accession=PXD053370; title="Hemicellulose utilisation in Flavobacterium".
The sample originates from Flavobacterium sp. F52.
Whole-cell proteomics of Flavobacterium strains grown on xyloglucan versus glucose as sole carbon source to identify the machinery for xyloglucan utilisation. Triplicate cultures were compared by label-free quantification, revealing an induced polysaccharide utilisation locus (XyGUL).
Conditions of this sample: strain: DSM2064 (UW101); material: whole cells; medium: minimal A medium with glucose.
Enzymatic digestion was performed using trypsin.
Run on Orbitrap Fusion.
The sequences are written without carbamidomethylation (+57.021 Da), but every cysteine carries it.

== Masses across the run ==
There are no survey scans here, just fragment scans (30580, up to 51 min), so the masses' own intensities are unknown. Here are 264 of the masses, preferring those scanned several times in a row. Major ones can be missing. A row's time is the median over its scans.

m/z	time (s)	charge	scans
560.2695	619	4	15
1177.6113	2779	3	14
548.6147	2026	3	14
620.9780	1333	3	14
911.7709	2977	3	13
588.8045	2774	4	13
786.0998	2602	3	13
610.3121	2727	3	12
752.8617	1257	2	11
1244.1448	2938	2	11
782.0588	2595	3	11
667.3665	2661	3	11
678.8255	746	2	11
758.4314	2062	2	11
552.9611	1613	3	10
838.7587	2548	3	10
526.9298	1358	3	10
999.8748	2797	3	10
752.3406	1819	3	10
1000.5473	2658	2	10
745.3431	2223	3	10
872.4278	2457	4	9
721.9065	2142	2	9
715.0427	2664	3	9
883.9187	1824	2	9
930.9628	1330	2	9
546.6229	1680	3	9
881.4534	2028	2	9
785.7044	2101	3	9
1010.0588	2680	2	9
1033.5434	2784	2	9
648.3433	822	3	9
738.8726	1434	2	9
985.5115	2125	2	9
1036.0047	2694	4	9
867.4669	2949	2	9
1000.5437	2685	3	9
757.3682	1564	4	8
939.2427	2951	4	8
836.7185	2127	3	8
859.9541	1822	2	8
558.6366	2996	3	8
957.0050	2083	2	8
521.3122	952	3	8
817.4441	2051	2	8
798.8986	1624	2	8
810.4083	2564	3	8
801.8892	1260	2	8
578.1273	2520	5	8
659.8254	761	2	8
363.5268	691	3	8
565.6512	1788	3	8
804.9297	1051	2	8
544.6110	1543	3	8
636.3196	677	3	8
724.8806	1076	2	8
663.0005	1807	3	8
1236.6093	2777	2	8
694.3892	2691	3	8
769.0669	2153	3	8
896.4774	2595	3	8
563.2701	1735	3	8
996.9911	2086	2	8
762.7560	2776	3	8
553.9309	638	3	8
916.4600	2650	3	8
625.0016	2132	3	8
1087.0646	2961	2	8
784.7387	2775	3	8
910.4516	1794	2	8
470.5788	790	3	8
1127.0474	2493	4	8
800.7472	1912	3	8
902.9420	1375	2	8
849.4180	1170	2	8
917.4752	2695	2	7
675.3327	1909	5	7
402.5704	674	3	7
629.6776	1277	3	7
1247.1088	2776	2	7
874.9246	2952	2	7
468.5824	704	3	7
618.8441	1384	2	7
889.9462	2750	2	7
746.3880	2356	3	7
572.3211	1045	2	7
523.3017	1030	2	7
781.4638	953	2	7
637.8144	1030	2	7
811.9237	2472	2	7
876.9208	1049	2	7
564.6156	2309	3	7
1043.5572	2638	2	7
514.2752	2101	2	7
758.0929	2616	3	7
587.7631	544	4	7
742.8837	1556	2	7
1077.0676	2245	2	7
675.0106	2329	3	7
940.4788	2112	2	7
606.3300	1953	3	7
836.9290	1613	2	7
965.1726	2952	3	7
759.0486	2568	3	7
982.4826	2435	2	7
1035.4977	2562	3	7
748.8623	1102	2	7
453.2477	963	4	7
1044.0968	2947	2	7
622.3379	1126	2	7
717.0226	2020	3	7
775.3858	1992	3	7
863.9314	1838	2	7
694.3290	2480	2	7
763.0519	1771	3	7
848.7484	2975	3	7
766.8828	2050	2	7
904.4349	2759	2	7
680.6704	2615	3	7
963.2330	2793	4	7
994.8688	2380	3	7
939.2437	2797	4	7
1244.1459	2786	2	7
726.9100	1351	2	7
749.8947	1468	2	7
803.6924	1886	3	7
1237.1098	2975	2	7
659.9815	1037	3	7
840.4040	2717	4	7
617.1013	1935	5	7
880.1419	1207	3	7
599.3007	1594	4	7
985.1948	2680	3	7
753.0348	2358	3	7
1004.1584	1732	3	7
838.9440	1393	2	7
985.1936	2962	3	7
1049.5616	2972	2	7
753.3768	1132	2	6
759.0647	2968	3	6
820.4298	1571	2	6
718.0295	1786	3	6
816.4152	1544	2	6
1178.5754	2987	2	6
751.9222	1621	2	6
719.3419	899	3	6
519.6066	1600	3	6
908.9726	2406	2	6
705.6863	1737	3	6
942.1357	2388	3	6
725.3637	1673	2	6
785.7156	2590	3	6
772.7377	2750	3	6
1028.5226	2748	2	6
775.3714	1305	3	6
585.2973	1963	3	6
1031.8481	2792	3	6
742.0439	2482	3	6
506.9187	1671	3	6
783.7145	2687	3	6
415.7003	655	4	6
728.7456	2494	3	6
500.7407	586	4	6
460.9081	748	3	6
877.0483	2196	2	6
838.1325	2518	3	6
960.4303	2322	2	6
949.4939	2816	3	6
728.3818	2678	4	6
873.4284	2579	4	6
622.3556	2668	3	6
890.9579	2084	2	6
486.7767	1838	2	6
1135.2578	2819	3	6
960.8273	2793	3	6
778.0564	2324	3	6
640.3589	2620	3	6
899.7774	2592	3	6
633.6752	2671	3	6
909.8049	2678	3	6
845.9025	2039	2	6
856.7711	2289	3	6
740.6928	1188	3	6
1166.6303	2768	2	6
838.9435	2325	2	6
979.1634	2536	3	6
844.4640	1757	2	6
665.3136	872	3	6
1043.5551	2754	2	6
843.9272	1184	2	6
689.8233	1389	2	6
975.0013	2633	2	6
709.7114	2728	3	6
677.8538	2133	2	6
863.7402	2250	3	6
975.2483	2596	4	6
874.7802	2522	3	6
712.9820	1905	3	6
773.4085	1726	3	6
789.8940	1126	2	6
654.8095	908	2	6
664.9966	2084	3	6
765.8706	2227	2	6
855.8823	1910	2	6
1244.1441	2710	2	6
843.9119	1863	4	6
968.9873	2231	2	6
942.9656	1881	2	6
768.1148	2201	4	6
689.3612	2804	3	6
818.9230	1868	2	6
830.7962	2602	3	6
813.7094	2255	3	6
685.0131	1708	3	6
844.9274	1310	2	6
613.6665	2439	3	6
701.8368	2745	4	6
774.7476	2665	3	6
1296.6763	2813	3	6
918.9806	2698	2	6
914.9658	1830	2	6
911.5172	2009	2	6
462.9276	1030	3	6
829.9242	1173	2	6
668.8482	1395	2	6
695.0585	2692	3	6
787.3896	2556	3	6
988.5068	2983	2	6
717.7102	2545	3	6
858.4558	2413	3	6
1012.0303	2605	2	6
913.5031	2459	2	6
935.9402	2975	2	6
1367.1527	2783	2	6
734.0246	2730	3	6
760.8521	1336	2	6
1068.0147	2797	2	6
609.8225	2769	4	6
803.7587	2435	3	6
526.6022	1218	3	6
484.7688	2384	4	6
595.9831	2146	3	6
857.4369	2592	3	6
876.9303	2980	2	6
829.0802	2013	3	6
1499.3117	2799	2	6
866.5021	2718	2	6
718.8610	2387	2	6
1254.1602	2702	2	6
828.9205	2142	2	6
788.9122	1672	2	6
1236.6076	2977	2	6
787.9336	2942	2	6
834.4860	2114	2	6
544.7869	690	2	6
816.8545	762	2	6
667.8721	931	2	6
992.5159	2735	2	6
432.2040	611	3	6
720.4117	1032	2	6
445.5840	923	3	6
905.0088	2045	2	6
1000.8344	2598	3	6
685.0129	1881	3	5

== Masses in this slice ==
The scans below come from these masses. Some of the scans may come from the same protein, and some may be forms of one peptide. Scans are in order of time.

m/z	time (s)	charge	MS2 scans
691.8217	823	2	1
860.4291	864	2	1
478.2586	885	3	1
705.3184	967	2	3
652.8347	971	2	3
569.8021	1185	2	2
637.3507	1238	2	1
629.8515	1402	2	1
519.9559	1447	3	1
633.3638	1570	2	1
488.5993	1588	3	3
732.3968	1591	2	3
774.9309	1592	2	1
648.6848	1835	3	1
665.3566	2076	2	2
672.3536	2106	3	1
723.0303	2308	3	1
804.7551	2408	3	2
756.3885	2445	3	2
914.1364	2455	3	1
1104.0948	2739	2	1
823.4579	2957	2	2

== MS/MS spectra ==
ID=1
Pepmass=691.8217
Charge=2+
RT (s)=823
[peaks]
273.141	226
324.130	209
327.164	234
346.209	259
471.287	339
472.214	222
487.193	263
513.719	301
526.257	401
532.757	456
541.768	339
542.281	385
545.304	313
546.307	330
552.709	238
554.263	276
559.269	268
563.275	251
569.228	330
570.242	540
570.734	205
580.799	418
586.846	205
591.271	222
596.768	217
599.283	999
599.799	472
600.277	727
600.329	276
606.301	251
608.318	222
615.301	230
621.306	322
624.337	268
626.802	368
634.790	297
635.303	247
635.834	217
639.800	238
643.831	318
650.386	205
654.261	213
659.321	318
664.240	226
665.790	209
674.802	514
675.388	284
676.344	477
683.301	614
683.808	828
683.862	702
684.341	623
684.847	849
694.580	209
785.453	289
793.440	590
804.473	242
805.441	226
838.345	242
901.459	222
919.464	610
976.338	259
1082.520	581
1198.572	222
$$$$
Peak assignments:
ion	m/z
y9-H2O++	532.757
y9++	541.768
y5+	545.304
b10++	569.228
y10++	599.283
y11++	634.790
y6-NH3+	659.321
y6+	676.344
p-NH3++	683.301
p-NH3++ M+1	683.808
b7+	838.345
y8-H2O+	901.459
y8+	919.464
y9+	1082.520
Sequences that fit:
1) NADYDKMGNQVK: confident, 99%
From: Phage shock protein PspC (NU08_4267, A0A444VSY0, Flavobacterium anhuiense)

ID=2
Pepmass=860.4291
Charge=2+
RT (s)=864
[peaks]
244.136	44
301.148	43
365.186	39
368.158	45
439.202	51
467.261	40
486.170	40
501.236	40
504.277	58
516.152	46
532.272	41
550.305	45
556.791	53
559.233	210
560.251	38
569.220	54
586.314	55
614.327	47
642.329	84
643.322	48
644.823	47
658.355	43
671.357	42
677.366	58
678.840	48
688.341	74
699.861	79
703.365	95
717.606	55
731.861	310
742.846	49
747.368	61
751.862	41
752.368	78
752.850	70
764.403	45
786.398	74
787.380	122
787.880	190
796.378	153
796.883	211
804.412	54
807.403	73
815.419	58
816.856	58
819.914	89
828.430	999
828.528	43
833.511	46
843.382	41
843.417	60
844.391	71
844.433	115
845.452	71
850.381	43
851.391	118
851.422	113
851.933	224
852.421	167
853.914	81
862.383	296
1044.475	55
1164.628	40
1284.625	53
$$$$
Peak assignments:
ion	m/z
y3+	365.186
y5-NH3+	532.272
b5+	559.233
y12-CH4SO++	671.357
y6+	677.366
y13-CH4SO++	699.861
y12++	703.365
y13++	731.861
b13-H2O++	742.846
b13++	751.862
b7+	786.398
b14++	787.380
y14-NH3++	787.880
y14++	796.378
y14++ M+1	796.883
p-CH4SO++	828.430
p-H2O++	851.422
p-NH3++	851.933
b11+	1284.625
Sequences that fit:
1) KEGEDKVQEQIAM(+15.99)AK: confident, 99%
From: Acyl-CoA dehydrogenase (fadE, A0AAC9D1A2, Flavobacterium anhuiense)

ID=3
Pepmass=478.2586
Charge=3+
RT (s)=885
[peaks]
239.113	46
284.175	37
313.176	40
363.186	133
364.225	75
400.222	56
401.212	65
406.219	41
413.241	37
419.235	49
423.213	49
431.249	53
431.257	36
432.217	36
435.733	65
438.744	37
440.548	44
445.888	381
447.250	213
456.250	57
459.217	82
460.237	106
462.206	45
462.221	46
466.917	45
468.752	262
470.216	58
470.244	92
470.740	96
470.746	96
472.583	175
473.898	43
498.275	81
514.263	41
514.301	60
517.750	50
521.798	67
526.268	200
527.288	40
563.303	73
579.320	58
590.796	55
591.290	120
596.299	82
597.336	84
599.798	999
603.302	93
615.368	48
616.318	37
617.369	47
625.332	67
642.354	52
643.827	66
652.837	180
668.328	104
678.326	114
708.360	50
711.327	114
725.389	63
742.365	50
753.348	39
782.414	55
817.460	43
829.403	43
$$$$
Peak assignments:
ion	m/z
y3+	363.186
b7++	435.733
b8-H2O++	470.244
b8-NH3++	470.740
b8-H2O++ M+1	470.746
p-NH3+++	472.583
internal-VREE	514.263
b9-NH3++	527.288
y5+	563.303
y10++	603.302
b5-NH3+	625.332
b5+	642.354
b11++	643.827
y11++	652.837
y6+	678.326
Sequences that fit:
1) KVREEIDSLSEK: confident, 99%
From: Phage shock protein PspC (NU08_4267, A0A444VSY0, Flavobacterium anhuiense)

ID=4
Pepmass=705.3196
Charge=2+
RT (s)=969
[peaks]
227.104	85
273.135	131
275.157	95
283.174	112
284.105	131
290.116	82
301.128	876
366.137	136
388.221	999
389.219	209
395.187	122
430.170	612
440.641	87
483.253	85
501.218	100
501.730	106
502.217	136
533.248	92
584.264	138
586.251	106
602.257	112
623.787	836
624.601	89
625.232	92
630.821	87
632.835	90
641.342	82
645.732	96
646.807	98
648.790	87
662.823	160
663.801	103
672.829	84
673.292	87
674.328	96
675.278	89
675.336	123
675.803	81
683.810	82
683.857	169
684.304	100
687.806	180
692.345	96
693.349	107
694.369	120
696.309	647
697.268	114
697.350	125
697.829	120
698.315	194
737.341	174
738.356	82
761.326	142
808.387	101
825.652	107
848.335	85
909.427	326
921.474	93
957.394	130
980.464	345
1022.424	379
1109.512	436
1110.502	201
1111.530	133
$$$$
Peak assignments:
ion	m/z
a2+	273.135
b2+	301.128
y4+	388.221
b3+	430.170
b4+	501.218
b5+	602.257
y12++	623.787
b6+	673.292
p-H2O++	696.309
y7+	737.341
y8+	808.387
y9+	909.427
y10+	980.464
b9+	1022.424
y11+	1109.512
Sequences that fit:
1) YHEATASFDPSGK: confident, 99%

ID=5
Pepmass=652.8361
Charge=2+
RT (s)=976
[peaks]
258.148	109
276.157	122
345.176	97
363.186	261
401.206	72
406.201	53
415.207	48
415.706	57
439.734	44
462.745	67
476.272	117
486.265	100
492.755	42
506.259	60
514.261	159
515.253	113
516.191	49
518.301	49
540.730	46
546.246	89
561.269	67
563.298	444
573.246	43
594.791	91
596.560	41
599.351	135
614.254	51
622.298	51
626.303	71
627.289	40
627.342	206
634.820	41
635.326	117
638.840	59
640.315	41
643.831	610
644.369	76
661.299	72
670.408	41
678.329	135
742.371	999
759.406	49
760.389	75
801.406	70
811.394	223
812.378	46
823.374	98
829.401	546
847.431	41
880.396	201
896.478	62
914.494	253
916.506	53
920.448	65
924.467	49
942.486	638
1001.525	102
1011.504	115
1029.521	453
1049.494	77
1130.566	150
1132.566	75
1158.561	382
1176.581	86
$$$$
Compared with scan 3, this peptide measures about 128.10 Da lighter. The peaks in common include that scan's y3+, y5+ and y6+. Shifted by that mass: scan 3's b5+ to 514.261 (b4+ here).
Peak assignments:
ion	m/z
y2-H2O+	258.148
y2+	276.157
y3-H2O+	345.176
y3+	363.186
b7-H2O++	406.201
b7++	415.207
b8-H2O++	462.745
y4+	476.272
a4+	486.265
b9-H2O++	506.259
b4+	514.261
y5+	563.298
y10-NH3++	594.791
a5+	599.351
b5+	627.342
p-H2O++	643.831
y6-NH3+	661.299
y6+	678.329
b6+	742.371
a7+	801.406
b7-H2O+	811.394
b7-NH3+	812.378
b7+	829.401
a8+	914.494
y8+	920.448
b8-H2O+	924.467
b8+	942.486
a9+	1001.525
b9-H2O+	1011.504
b9+	1029.521
y9+	1049.494
a10+	1130.566
b10+	1158.561
Sequences that fit:
1) VREEIDSLSEK: confident, 99%
From: Phage shock protein PspC (NU08_4267, A0A444VSY0, Flavobacterium anhuiense)

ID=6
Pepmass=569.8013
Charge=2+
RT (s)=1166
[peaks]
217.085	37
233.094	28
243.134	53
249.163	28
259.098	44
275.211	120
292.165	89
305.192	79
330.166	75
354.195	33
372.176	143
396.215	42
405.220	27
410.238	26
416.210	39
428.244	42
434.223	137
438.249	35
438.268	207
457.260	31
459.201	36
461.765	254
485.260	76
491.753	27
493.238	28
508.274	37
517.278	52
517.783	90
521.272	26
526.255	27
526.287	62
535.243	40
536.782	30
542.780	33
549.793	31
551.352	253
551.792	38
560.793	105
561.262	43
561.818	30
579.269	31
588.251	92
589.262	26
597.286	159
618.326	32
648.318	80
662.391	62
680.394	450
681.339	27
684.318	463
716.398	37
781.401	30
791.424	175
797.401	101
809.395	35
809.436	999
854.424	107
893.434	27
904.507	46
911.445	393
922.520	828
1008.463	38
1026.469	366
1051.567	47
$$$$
Peak assignments:
ion	m/z
b2+	217.085
internal-EI	243.134
y2+	275.211
internal-YK	292.165
b3+	330.166
internal-EIE	372.176
y6-H2O++	396.215
y6++	405.220
y3+	438.268
b4+	459.201
y7++	461.765
internal-IEEL	485.260
y8-H2O++	517.278
y8-NH3++	517.783
y8++	526.287
y4+	551.352
p-H2O++	560.793
b5+	588.251
y5-H2O+	662.391
y5+	680.394
y6-H2O+	791.424
y6+	809.436
y7-H2O+	904.507
y7+	922.520
y8+	1051.567
Sequences that fit:
1) SEIEELYKK: confident, 99%
Probable co-eluting peptide: LDGGLSYETGK (2+), giving y4+ 434.223, y5+ 597.286, y6+ 684.318, y7+ 797.401, y8+ 854.424, y9+ 911.445, y10+ 1026.469

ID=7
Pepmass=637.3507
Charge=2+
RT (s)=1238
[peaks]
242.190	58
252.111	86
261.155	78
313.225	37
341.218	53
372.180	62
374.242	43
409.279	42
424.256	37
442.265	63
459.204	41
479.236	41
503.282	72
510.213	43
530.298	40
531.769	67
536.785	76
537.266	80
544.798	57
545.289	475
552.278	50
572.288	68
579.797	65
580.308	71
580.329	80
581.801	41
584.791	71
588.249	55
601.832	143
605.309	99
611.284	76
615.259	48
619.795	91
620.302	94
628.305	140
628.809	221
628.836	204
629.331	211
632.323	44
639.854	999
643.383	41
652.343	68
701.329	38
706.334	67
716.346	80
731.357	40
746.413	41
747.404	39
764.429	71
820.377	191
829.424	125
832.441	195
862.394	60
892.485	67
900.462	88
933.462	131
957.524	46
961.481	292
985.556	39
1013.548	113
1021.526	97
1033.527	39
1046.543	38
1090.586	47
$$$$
Peak assignments:
ion	m/z
y2+	261.155
b3+	313.225
y3+	374.242
b4-H2O+	424.256
b4+	442.265
internal-ESLE	459.204
y4+	503.282
y9-NH3++	536.785
y9++	545.289
y10++	601.832
p-NH3++	628.836
y5+	632.323
y7+	832.441
b8+	900.462
y8+	961.481
a9+	985.556
b9+	1013.548
Sequences that fit:
1) ALKESLEELKN: confident, 99%
From: Aminotransferase (NU08_2004, A0A444W0C3, Flavobacterium anhuiense)
Probable co-eluting peptide: NHEQLVTEFR (2+), giving b2+ 252.111, y4+ 552.278, y6+ 764.429, y7+ 892.485, y8+ 1021.526

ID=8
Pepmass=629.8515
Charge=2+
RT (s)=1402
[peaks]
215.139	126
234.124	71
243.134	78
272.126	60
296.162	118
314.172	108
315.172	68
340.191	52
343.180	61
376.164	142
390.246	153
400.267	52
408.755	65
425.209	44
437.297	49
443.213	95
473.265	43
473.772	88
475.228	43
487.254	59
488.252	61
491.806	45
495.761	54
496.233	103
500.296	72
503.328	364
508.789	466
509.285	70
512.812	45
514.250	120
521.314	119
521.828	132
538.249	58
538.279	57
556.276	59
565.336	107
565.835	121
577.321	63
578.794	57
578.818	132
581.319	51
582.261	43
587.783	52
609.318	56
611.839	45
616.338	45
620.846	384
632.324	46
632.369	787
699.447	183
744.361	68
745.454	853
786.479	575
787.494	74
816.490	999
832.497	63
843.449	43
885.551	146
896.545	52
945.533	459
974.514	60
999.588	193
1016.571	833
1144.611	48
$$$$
Peak assignments:
ion	m/z
a2+	215.139
b2+	243.134
internal-AEA	272.126
b3-H2O+	296.162
b3+	314.172
y3+	390.246
y7++	408.755
b4+	443.213
y8++	473.265
b5-H2O+	496.233
y4+	503.328
y9++	508.789
b5+	514.250
y10++	565.336
y10++ M+1	565.835
b6-H2O+	609.318
p-H2O++	620.846
y5+	632.369
y6+	745.454
y7+	816.490
y8+	945.533
y9+	1016.571
Sequences that fit:
1) EIAEALEISKR: confident, 99%
From: Transcriptional regulatory protein DegU (degU_2, A0AAC9D3K3, Flavobacterium anhuiense)

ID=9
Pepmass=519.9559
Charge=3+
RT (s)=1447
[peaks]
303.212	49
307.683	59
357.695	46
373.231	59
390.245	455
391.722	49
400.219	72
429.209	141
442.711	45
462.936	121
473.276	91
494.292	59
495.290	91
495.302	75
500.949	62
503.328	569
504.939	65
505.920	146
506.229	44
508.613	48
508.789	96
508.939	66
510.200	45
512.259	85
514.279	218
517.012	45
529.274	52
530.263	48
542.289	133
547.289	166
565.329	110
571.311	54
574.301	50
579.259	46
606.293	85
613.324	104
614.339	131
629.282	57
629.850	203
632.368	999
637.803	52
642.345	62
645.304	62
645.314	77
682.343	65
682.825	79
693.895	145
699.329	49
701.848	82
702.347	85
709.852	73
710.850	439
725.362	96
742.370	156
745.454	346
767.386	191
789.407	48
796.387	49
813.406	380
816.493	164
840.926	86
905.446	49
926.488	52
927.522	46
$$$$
Compared with scan 8, this peptide measures about 299.16 Da heavier. Shared peaks include scan 8's y3+, y4+, y5+, y6+, y7+, y8++, y9++ and y10++. Moved by the same mass: that scan's b2+ to 542.289 (b5+ here), b3+ to 613.324 (b6+ here), b4+ to 742.370 (b7+ here), b5+ to 813.406 (b8+ here).
Peak assignments:
ion	m/z
y2+	303.212
y5-H2O++	307.683
y6++	373.231
y3+	390.245
b4+	429.209
y12+++	462.936
y8++	473.276
y13+++	500.949
y4+	503.328
y9++	508.789
p-NH3+++	514.279
b5+	542.289
y10++	565.329
b6+	613.324
y11++	629.850
y5+	632.368
y12++	693.895
b7+	742.370
y6+	745.454
b8-NH3+	796.387
b8+	813.406
y7+	816.493
b9+	926.488
y8-H2O+	927.522
Sequences that fit:
1) GNKEIAEALEISKR: confident, 99%
From: Transcriptional regulatory protein DegU (degU_2, A0AAC9D3K3, Flavobacterium anhuiense)

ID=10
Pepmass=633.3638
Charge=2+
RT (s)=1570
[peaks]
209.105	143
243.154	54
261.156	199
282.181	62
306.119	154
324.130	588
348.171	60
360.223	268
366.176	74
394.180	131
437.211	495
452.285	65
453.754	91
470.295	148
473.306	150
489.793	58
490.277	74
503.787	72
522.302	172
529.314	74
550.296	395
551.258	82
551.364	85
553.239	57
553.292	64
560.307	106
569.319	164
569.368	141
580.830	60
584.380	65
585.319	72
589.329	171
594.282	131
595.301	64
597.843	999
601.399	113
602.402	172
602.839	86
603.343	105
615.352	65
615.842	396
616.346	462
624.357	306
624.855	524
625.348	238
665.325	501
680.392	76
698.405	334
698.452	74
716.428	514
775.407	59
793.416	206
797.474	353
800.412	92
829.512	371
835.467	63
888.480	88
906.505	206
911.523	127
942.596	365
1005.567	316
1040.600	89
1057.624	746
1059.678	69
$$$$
Peak assignments:
ion	m/z
b2+	209.105
y2+	261.156
b3-H2O+	306.119
b3+	324.130
y3+	360.223
internal-HDL	366.176
b4+	437.211
b8++	453.754
internal-LLDK	470.295
y4+	473.306
a5+	522.302
y9++	529.314
b5+	550.296
b10++	560.307
y5-NH3+	584.380
y10-NH3++	589.329
y10++	597.843
y5+	601.399
p-H2O++	624.357
p-NH3++	624.855
b6+	665.325
y6+	716.428
b7-H2O+	775.407
b7+	793.416
y7+	829.512
b8+	906.505
y8+	942.596
b9+	1005.567
y9-NH3+	1040.600
y9+	1057.624
Sequences that fit:
1) AHDLLDKLVNK: confident, 99%

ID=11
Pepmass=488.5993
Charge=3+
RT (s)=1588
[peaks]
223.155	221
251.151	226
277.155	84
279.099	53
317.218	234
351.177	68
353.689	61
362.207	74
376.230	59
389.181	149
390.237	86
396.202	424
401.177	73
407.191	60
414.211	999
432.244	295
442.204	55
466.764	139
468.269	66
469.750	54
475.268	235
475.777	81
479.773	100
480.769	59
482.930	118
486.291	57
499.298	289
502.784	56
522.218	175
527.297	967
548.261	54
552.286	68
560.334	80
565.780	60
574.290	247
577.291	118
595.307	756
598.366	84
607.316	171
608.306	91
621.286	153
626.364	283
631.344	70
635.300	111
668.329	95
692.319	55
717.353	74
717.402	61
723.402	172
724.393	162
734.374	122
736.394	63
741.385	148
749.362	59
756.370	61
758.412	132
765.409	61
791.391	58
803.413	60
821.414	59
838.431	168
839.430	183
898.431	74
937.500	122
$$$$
Peak assignments:
ion	m/z
a2+	223.155
b2+	251.151
internal-LY	277.155
internal-YD	279.099
y3+	317.218
y6-NH3++	353.689
y6++	362.207
internal-LYL	390.237
b3-H2O+	396.202
internal-DKY	407.191
b3+	414.211
y4+	432.244
p-NH3+++	482.930
a4+	499.298
internal-DKYD	522.218
b4+	527.297
b9-NH3++	565.780
b9++	574.290
y5-H2O+	577.291
y5+	595.307
a5+	598.366
y10++	607.316
b5+	626.364
y6+	723.402
b6+	741.385
y7-NH3+	821.414
y7+	838.431
y8+	937.500
Sequences that fit:
1) HLYLVDKYDIGK: confident, 99%

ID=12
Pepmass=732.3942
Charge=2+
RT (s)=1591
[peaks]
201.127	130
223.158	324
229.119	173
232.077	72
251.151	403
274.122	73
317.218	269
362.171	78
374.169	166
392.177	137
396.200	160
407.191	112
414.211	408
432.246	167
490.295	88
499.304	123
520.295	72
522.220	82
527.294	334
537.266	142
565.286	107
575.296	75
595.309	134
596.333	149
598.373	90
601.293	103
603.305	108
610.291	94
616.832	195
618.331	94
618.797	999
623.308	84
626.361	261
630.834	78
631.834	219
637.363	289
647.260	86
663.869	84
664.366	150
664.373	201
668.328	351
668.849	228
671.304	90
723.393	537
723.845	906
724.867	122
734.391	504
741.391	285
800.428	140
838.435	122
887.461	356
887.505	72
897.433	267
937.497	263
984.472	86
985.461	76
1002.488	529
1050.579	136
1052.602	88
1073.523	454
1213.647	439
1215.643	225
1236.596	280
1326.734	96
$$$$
The same neutral mass as scan 11, at another charge and at about the same time. The peaks in common include scan 11's b5+, b6+, y3+, y4+, y5+, y6+, y7+ and y8+.
Peak assignments:
ion	m/z
a2+	223.158
b2+	251.151
y3+	317.218
b3-H2O+	396.200
internal-DKY	407.191
b3+	414.211
y4+	432.246
a4+	499.304
internal-DKYD	522.220
b4+	527.294
b9-H2O++	565.286
y5+	595.309
a5+	598.373
b5+	626.361
b10++	630.834
y11++	663.869
y6+	723.393
b6+	741.391
y7+	838.435
y8+	937.497
y9+	1050.579
y10+	1213.647
y11+	1326.734
Sequences that fit:
1) HLYLVDKYDIGK: confident, 99%

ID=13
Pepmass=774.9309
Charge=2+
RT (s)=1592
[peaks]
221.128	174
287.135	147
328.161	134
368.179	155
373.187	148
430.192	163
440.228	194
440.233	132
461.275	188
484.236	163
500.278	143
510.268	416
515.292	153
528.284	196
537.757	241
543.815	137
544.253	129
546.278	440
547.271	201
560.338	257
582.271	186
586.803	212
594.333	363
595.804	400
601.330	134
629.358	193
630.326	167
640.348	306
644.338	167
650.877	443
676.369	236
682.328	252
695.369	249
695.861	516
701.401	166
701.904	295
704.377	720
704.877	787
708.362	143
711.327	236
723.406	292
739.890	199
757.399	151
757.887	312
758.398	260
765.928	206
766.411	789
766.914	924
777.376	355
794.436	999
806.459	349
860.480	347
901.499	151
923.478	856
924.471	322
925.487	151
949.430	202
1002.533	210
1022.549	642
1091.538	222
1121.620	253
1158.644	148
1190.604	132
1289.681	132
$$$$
Peak assignments:
ion	m/z
a2+	221.128
b10-NH3++	537.757
b10++	546.278
b11-H2O++	586.803
y11++	594.333
b11++	595.804
y12++	650.877
y13++	701.401
p-H2O++	765.928
p-NH3++	766.411
p-NH3++ M+1	766.914
y8+	901.499
b10+	1091.538
b11+	1190.604
b12+	1289.681
Sequences that fit:
1) FTIGTKEENAVVIK: confident, 99%
Probable co-eluting peptide: AAQGTVVEAYLDKGK (2+), giving b4+ 328.161, y5+ 560.338, y6+ 723.406, y7+ 794.436, y8+ 923.478, y9+ 1022.549, y10+ 1121.620

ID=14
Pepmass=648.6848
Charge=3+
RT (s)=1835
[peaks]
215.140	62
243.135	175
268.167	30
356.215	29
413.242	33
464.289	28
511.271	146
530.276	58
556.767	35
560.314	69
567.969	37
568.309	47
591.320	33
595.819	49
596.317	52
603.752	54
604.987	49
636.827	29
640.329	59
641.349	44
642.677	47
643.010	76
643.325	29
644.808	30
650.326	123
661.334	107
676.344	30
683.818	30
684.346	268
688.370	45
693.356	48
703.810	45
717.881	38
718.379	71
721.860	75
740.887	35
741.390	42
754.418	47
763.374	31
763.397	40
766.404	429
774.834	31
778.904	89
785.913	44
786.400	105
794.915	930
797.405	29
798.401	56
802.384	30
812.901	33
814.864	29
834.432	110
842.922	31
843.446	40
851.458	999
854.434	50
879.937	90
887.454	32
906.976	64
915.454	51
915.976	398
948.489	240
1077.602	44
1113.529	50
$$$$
Peak assignments:
ion	m/z
a2+	215.140
b2+	243.135
internal-IGP	268.167
b3+	356.215
b4+	413.242
y8-NH3++	530.276
y4+	560.314
y9++	595.819
y9++ M+1	596.317
p-H2O+++	642.677
p-NH3+++	643.010
y10++	661.334
b12-NH3++	684.346
y5+	688.370
y11++	717.881
b7+	754.418
y12++	766.404
y13-NH3++	786.400
y13++	794.915
internal-PYQHYL	802.384
b14-NH3++	834.432
b14++	842.922
y6+	851.458
y15-H2O++	906.976
y15++	915.976
y7+	948.489
Sequences that fit:
1) IEIGPIMNKPYQHYLK: confident, 99%

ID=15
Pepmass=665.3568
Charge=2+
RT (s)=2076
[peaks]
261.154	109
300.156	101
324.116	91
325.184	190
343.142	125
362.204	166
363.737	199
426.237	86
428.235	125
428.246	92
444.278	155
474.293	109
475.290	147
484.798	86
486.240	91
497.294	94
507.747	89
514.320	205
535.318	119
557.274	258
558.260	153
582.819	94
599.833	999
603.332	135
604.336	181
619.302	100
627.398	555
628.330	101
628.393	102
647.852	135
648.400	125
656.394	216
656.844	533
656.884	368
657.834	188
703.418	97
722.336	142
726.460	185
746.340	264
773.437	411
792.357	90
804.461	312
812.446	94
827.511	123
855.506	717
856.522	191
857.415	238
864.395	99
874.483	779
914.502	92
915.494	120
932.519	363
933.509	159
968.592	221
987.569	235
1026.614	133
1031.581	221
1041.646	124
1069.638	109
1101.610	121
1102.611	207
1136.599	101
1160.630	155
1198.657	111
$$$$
Peak assignments:
ion	m/z
internal-GIE	300.156
internal-PNL	325.184
b3+	343.142
y4+	474.293
b5+	557.274
y11++	599.833
y5+	603.332
p-NH3++	656.844
y7+	773.437
y8+	874.483
y9+	987.569
y10+	1101.610
y11+	1198.657
Sequences that fit:
1) MPNLTGIEVVEK: confident, 99%
From: Transcriptional regulatory protein DegU (degU_2, A0AAC9D3K3, Flavobacterium anhuiense)
Probable co-eluting peptide: RFPIIVELTNK (2+), giving y2+ 261.154, y3+ 362.204, b5+ 627.398, b6+ 726.460, b7+ 855.506, b8+ 968.592, y9+ 1026.614, b9+ 1069.638

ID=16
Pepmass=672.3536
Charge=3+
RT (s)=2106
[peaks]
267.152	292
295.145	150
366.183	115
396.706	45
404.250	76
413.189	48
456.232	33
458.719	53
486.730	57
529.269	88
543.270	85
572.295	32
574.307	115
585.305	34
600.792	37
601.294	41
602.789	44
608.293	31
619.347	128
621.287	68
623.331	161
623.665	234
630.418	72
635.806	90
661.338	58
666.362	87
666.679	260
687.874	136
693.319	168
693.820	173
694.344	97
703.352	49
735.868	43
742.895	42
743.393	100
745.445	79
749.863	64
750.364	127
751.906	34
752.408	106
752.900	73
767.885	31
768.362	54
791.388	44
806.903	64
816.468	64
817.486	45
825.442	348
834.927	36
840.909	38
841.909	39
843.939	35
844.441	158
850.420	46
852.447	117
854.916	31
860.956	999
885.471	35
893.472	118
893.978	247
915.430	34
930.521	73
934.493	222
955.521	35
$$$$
Peak assignments:
ion	m/z
a2+	267.152
b2+	295.145
b3+	366.183
y4+	404.250
b8++	486.730
b9++	543.270
y16+++	574.307
y12++	619.347
y17+++	623.331
y17+++ M+1	623.665
y6+	630.418
b11++	635.806
p-H2O+++	666.362
p-NH3+++	666.679
y13++	687.874
b12++	693.319
b12++ M+1	693.820
y14-H2O++	742.895
y14-NH3++	743.393
y7+	745.445
b13++	749.863
y14++	751.906
y8+	816.468
y15++	825.442
b15-H2O++	840.909
y16-NH3++	852.447
y16++	860.956
b7+	915.430
y9+	930.521
y17++	934.493
Sequences that fit:
1) FFAFQHHGINADIISVAK: confident, 99%
From: Aminotransferase (NU08_2004, A0A444W0C3, Flavobacterium anhuiense)

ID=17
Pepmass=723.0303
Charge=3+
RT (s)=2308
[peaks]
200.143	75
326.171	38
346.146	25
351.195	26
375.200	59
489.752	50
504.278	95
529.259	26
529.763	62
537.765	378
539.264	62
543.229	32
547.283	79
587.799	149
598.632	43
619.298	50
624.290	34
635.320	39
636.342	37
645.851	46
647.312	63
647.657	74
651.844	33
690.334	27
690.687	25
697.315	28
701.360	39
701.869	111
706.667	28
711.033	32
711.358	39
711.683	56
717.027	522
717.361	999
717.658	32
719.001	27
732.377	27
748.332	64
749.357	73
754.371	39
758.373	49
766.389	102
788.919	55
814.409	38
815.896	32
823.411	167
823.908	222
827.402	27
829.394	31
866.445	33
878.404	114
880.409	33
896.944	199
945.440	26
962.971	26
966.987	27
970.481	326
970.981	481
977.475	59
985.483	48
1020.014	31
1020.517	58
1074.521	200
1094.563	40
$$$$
Peak assignments:
ion	m/z
internal-PVE	326.171
b3+	375.200
y4+	504.278
y9++	537.765
b9++	547.283
y5+	635.320
b11-H2O++	636.342
b12-NH3++	701.360
y12++	701.869
p-H2O+++	717.027
p-NH3+++	717.361
b6-NH3+	748.332
y6+	749.357
b13-NH3++	758.373
y13++	766.389
y14-H2O++	814.409
y14++	823.411
y14++ M+1	823.908
y7+	878.404
y15++	896.944
y16++	970.481
y16++ M+1	970.981
y8+	977.475
y17++	1020.014
y17++ M+1	1020.517
y9+	1074.521
Sequences that fit:
1) QVFFNETKVPVENMLSER: confident, 99%
From: Acyl-CoA dehydrogenase (fadE, A0AAC9D1A2, Flavobacterium anhuiense)

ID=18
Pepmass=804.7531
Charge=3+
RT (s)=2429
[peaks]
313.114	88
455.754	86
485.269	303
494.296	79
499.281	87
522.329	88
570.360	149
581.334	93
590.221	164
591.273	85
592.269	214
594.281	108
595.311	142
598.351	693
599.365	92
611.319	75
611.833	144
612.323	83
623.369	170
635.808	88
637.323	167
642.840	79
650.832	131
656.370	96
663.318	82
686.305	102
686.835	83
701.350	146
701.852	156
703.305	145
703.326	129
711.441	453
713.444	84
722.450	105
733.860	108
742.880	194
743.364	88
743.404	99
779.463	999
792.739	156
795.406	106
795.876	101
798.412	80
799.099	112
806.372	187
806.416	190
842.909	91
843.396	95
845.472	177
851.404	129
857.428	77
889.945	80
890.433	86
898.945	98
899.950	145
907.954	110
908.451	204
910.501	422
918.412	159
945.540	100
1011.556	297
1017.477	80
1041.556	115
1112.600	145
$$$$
Peak assignments:
ion	m/z
y8++	455.754
b4+	485.269
y4+	522.329
a5+	570.360
b5-NH3+	581.334
b5+	598.351
y11-H2O++	611.833
y11-NH3++	612.323
y5+	623.369
b6+	711.441
y6+	722.450
b14-NH3++	742.880
y7+	779.463
p-H2O+++	798.412
y17-NH3++	898.945
y8+	910.501
y9+	1011.556
y10+	1112.600
Sequences that fit:
1) DKQLILGNGTMQTTMGVTYLVK as its M+1 isotope: fairly confident, 90%

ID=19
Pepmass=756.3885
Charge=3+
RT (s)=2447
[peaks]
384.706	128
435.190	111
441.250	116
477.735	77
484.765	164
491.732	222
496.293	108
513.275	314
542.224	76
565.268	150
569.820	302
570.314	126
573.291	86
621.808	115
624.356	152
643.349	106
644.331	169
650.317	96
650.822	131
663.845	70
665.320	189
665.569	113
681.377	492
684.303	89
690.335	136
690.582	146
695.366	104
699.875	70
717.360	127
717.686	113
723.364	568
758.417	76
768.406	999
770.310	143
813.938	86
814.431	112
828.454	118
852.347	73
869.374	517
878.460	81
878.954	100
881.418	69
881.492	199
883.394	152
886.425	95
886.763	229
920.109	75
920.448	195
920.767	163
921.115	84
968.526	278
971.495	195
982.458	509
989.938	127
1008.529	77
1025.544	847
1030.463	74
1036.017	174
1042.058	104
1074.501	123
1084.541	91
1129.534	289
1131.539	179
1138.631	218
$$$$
Peak assignments:
ion	m/z
y7++	384.706
y8++	441.250
y9++	484.765
y4+	496.293
y10++	513.275
internal-PEWE	542.224
y11++	569.820
y5+	624.356
y12++	643.349
y6+	681.377
y19+++	723.364
y7+	768.406
internal-PEWENN	770.310
y15++	813.938
b7-NH3+	852.347
b7+	869.374
y16++	878.460
y16++ M+1	878.954
y8+	881.492
y9+	968.526
y17++	971.495
b8+	982.458
y10-NH3+	1008.529
y10+	1025.544
y18++	1036.017
y19++	1084.541
b9+	1129.534
y11+	1138.631
Sequences that fit:
1) VPEWENNLFIGSLSGQHIAR: confident, 99%

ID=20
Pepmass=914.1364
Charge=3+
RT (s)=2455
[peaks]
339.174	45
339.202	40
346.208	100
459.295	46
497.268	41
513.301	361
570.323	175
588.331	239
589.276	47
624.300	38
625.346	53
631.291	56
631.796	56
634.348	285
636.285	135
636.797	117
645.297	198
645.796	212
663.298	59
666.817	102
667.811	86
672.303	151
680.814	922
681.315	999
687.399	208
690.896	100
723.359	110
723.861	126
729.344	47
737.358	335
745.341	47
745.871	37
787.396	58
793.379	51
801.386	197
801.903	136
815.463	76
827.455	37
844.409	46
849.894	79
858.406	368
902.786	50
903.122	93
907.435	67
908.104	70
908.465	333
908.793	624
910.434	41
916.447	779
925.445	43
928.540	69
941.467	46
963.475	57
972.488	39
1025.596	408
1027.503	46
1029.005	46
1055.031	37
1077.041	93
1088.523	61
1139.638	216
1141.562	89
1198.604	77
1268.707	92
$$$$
Peak assignments:
ion	m/z
internal-PLQ	339.202
y3+	346.208
y4+	459.295
y9++	513.301
y10++	570.323
y5+	588.331
y11-H2O++	625.346
y11++	634.348
b11-H2O++	636.285
b11++	645.297
b11++ M+1	645.796
b12-NH3++	672.303
b12++	680.814
b12++ M+1	681.315
y6+	687.399
y12++	690.896
b13++	737.358
b14++	801.386
y7+	815.463
b15-NH3++	849.894
b15++	858.406
b8-H2O+	907.435
p-NH3+++	908.465
p-NH3+++ M+1	908.793
b8+	925.445
y8+	928.540
b17++	963.475
y9+	1025.596
b18++	1027.503
b19++	1077.041
b9+	1088.523
y10+	1139.638
b20++	1141.562
Sequences that fit:
1) NQIDHLGFYSNAIQNPLQVELAQK: tentative, 50%
2) NQLDHLGFYSNAIQNPLQVELAQK: tentative, 50%
From: Aminotransferase (NU08_2004, A0A444W0C3, Flavobacterium anhuiense)

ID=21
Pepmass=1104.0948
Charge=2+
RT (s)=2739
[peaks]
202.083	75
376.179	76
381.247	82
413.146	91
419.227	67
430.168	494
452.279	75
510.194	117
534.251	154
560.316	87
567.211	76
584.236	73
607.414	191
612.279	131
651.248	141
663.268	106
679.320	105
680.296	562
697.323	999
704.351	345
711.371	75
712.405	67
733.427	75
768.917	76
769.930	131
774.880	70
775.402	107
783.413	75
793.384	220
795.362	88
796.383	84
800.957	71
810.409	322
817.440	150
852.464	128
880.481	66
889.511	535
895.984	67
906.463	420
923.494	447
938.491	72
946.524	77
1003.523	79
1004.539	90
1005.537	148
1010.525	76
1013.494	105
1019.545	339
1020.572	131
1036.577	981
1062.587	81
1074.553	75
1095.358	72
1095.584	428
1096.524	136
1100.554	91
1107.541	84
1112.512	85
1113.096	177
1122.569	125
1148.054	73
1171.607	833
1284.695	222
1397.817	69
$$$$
Peak assignments:
ion	m/z
b2+	202.083
internal-PGIL	381.247
b4-NH3+	413.146
y4+	419.227
b4+	430.168
b5-NH3+	510.194
y5+	534.251
b6-NH3+	567.211
b6+	584.236
internal-PGILLL	607.414
b7-H2O+	679.320
b7-NH3+	680.296
b7+	697.323
y7+	704.351
b8-NH3+	793.384
b8+	810.409
y8+	817.440
y17++	889.511
b9-NH3+	906.463
b9+	923.494
y18++	946.524
y9+	1003.523
b10-NH3+	1019.545
b10+	1036.577
y10+	1074.553
p-NH3++	1095.584
y11+	1171.607
y12+	1284.695
Sequences that fit:
1) SNNNPGILLLPAWLGIDNASK: confident, 99%

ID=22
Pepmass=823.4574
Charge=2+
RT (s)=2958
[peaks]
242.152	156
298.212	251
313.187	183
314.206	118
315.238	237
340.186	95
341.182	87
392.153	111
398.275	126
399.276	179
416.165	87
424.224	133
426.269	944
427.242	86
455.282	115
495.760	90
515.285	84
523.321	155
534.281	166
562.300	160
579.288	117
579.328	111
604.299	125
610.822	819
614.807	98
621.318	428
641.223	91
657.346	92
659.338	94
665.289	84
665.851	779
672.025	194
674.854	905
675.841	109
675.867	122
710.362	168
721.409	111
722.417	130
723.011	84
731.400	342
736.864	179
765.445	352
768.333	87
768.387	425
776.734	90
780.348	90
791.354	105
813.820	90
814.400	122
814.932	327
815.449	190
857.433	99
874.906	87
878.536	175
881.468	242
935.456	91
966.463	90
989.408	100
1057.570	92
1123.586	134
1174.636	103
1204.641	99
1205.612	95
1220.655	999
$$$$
Peak assignments:
ion	m/z
b3+	298.212
internal-AIQ	313.187
internal-PEL	340.186
a4+	398.275
b4+	426.269
b5+	523.321
y5+	534.281
y10++	562.300
y6-NH3+	604.299
y11++	610.822
y6+	621.318
y12-H2O++	665.851
y12++	674.854
y13++	731.400
b7+	765.445
y7+	768.387
p-NH3++	814.932
b8+	878.536
y8+	881.468
y10+	1123.586
y11+	1220.655
Sequences that fit:
1) LAIQPELLFSTQGTK: confident, 99%

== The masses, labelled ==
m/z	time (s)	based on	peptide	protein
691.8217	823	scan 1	NADYDKMGNQVK	Phage shock protein PspC (A0A444VSY0)
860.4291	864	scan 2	KEGEDKVQEQIAM(+15.99)AK	fadE
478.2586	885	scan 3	KVREEIDSLSEK	Phage shock protein PspC (A0A444VSY0)
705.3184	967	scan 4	YHEATASFDPSGK	-
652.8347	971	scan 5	VREEIDSLSEK	Phage shock protein PspC (A0A444VSY0)
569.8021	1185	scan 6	SEIEELYKK	-
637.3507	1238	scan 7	ALKESLEELKN	Aminotransferase (A0A444W0C3)
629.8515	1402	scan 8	EIAEALEISKR	Transcriptional regulatory protein DegU (A0AAC9D3K3)
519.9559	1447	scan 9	GNKEIAEALEISKR	Transcriptional regulatory protein DegU (A0AAC9D3K3)
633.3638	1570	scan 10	AHDLLDKLVNK	-
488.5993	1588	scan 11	HLYLVDKYDIGK	-
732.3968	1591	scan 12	HLYLVDKYDIGK	-
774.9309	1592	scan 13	FTIGTKEENAVVIK	-
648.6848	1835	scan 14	IEIGPIMNKPYQHYLK	-
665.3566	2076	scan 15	MPNLTGIEVVEK	Transcriptional regulatory protein DegU (A0AAC9D3K3)
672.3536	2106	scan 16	FFAFQHHGINADIISVAK	Aminotransferase (A0A444W0C3)
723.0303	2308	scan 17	QVFFNETKVPVENMLSER	fadE
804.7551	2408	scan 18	DKQLILGNGTMQTTMGVTYLVK as its M+1 isotope	-
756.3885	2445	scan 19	VPEWENNLFIGSLSGQHIAR	-
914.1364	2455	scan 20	NQIDHLGFYSNAIQNPLQVELAQK (I or L uncertain)	Aminotransferase (A0A444W0C3)
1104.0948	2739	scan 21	SNNNPGILLLPAWLGIDNASK	-
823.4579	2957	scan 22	LAIQPELLFSTQGTK	-

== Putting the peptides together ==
- Scans 1, 3 and 5: 3 peptides of Phage shock protein PspC (NU08_4267, A0A444VSY0, Flavobacterium anhuiense). These scans cover residues 186-197 and 200-211 of its 583 residues.
- Scans 2 and 17: 2 peptides of Acyl-CoA dehydrogenase (fadE, A0AAC9D1A2, Flavobacterium anhuiense). These scans cover residues 238-255 and 522-536 of its 601 residues.
- Scans 7, 16 and 20: 3 peptides of Aminotransferase (NU08_2004, A0A444W0C3, Flavobacterium anhuiense). These scans cover residues 55-78, 220-237 and 369-379 of its 379 residues.
- Scans 8, 9 and 15: 3 peptides of Transcriptional regulatory protein DegU (degU_2, A0AAC9D3K3, Flavobacterium anhuiense). These scans cover residues 60-71 and 175-188 of its 219 residues.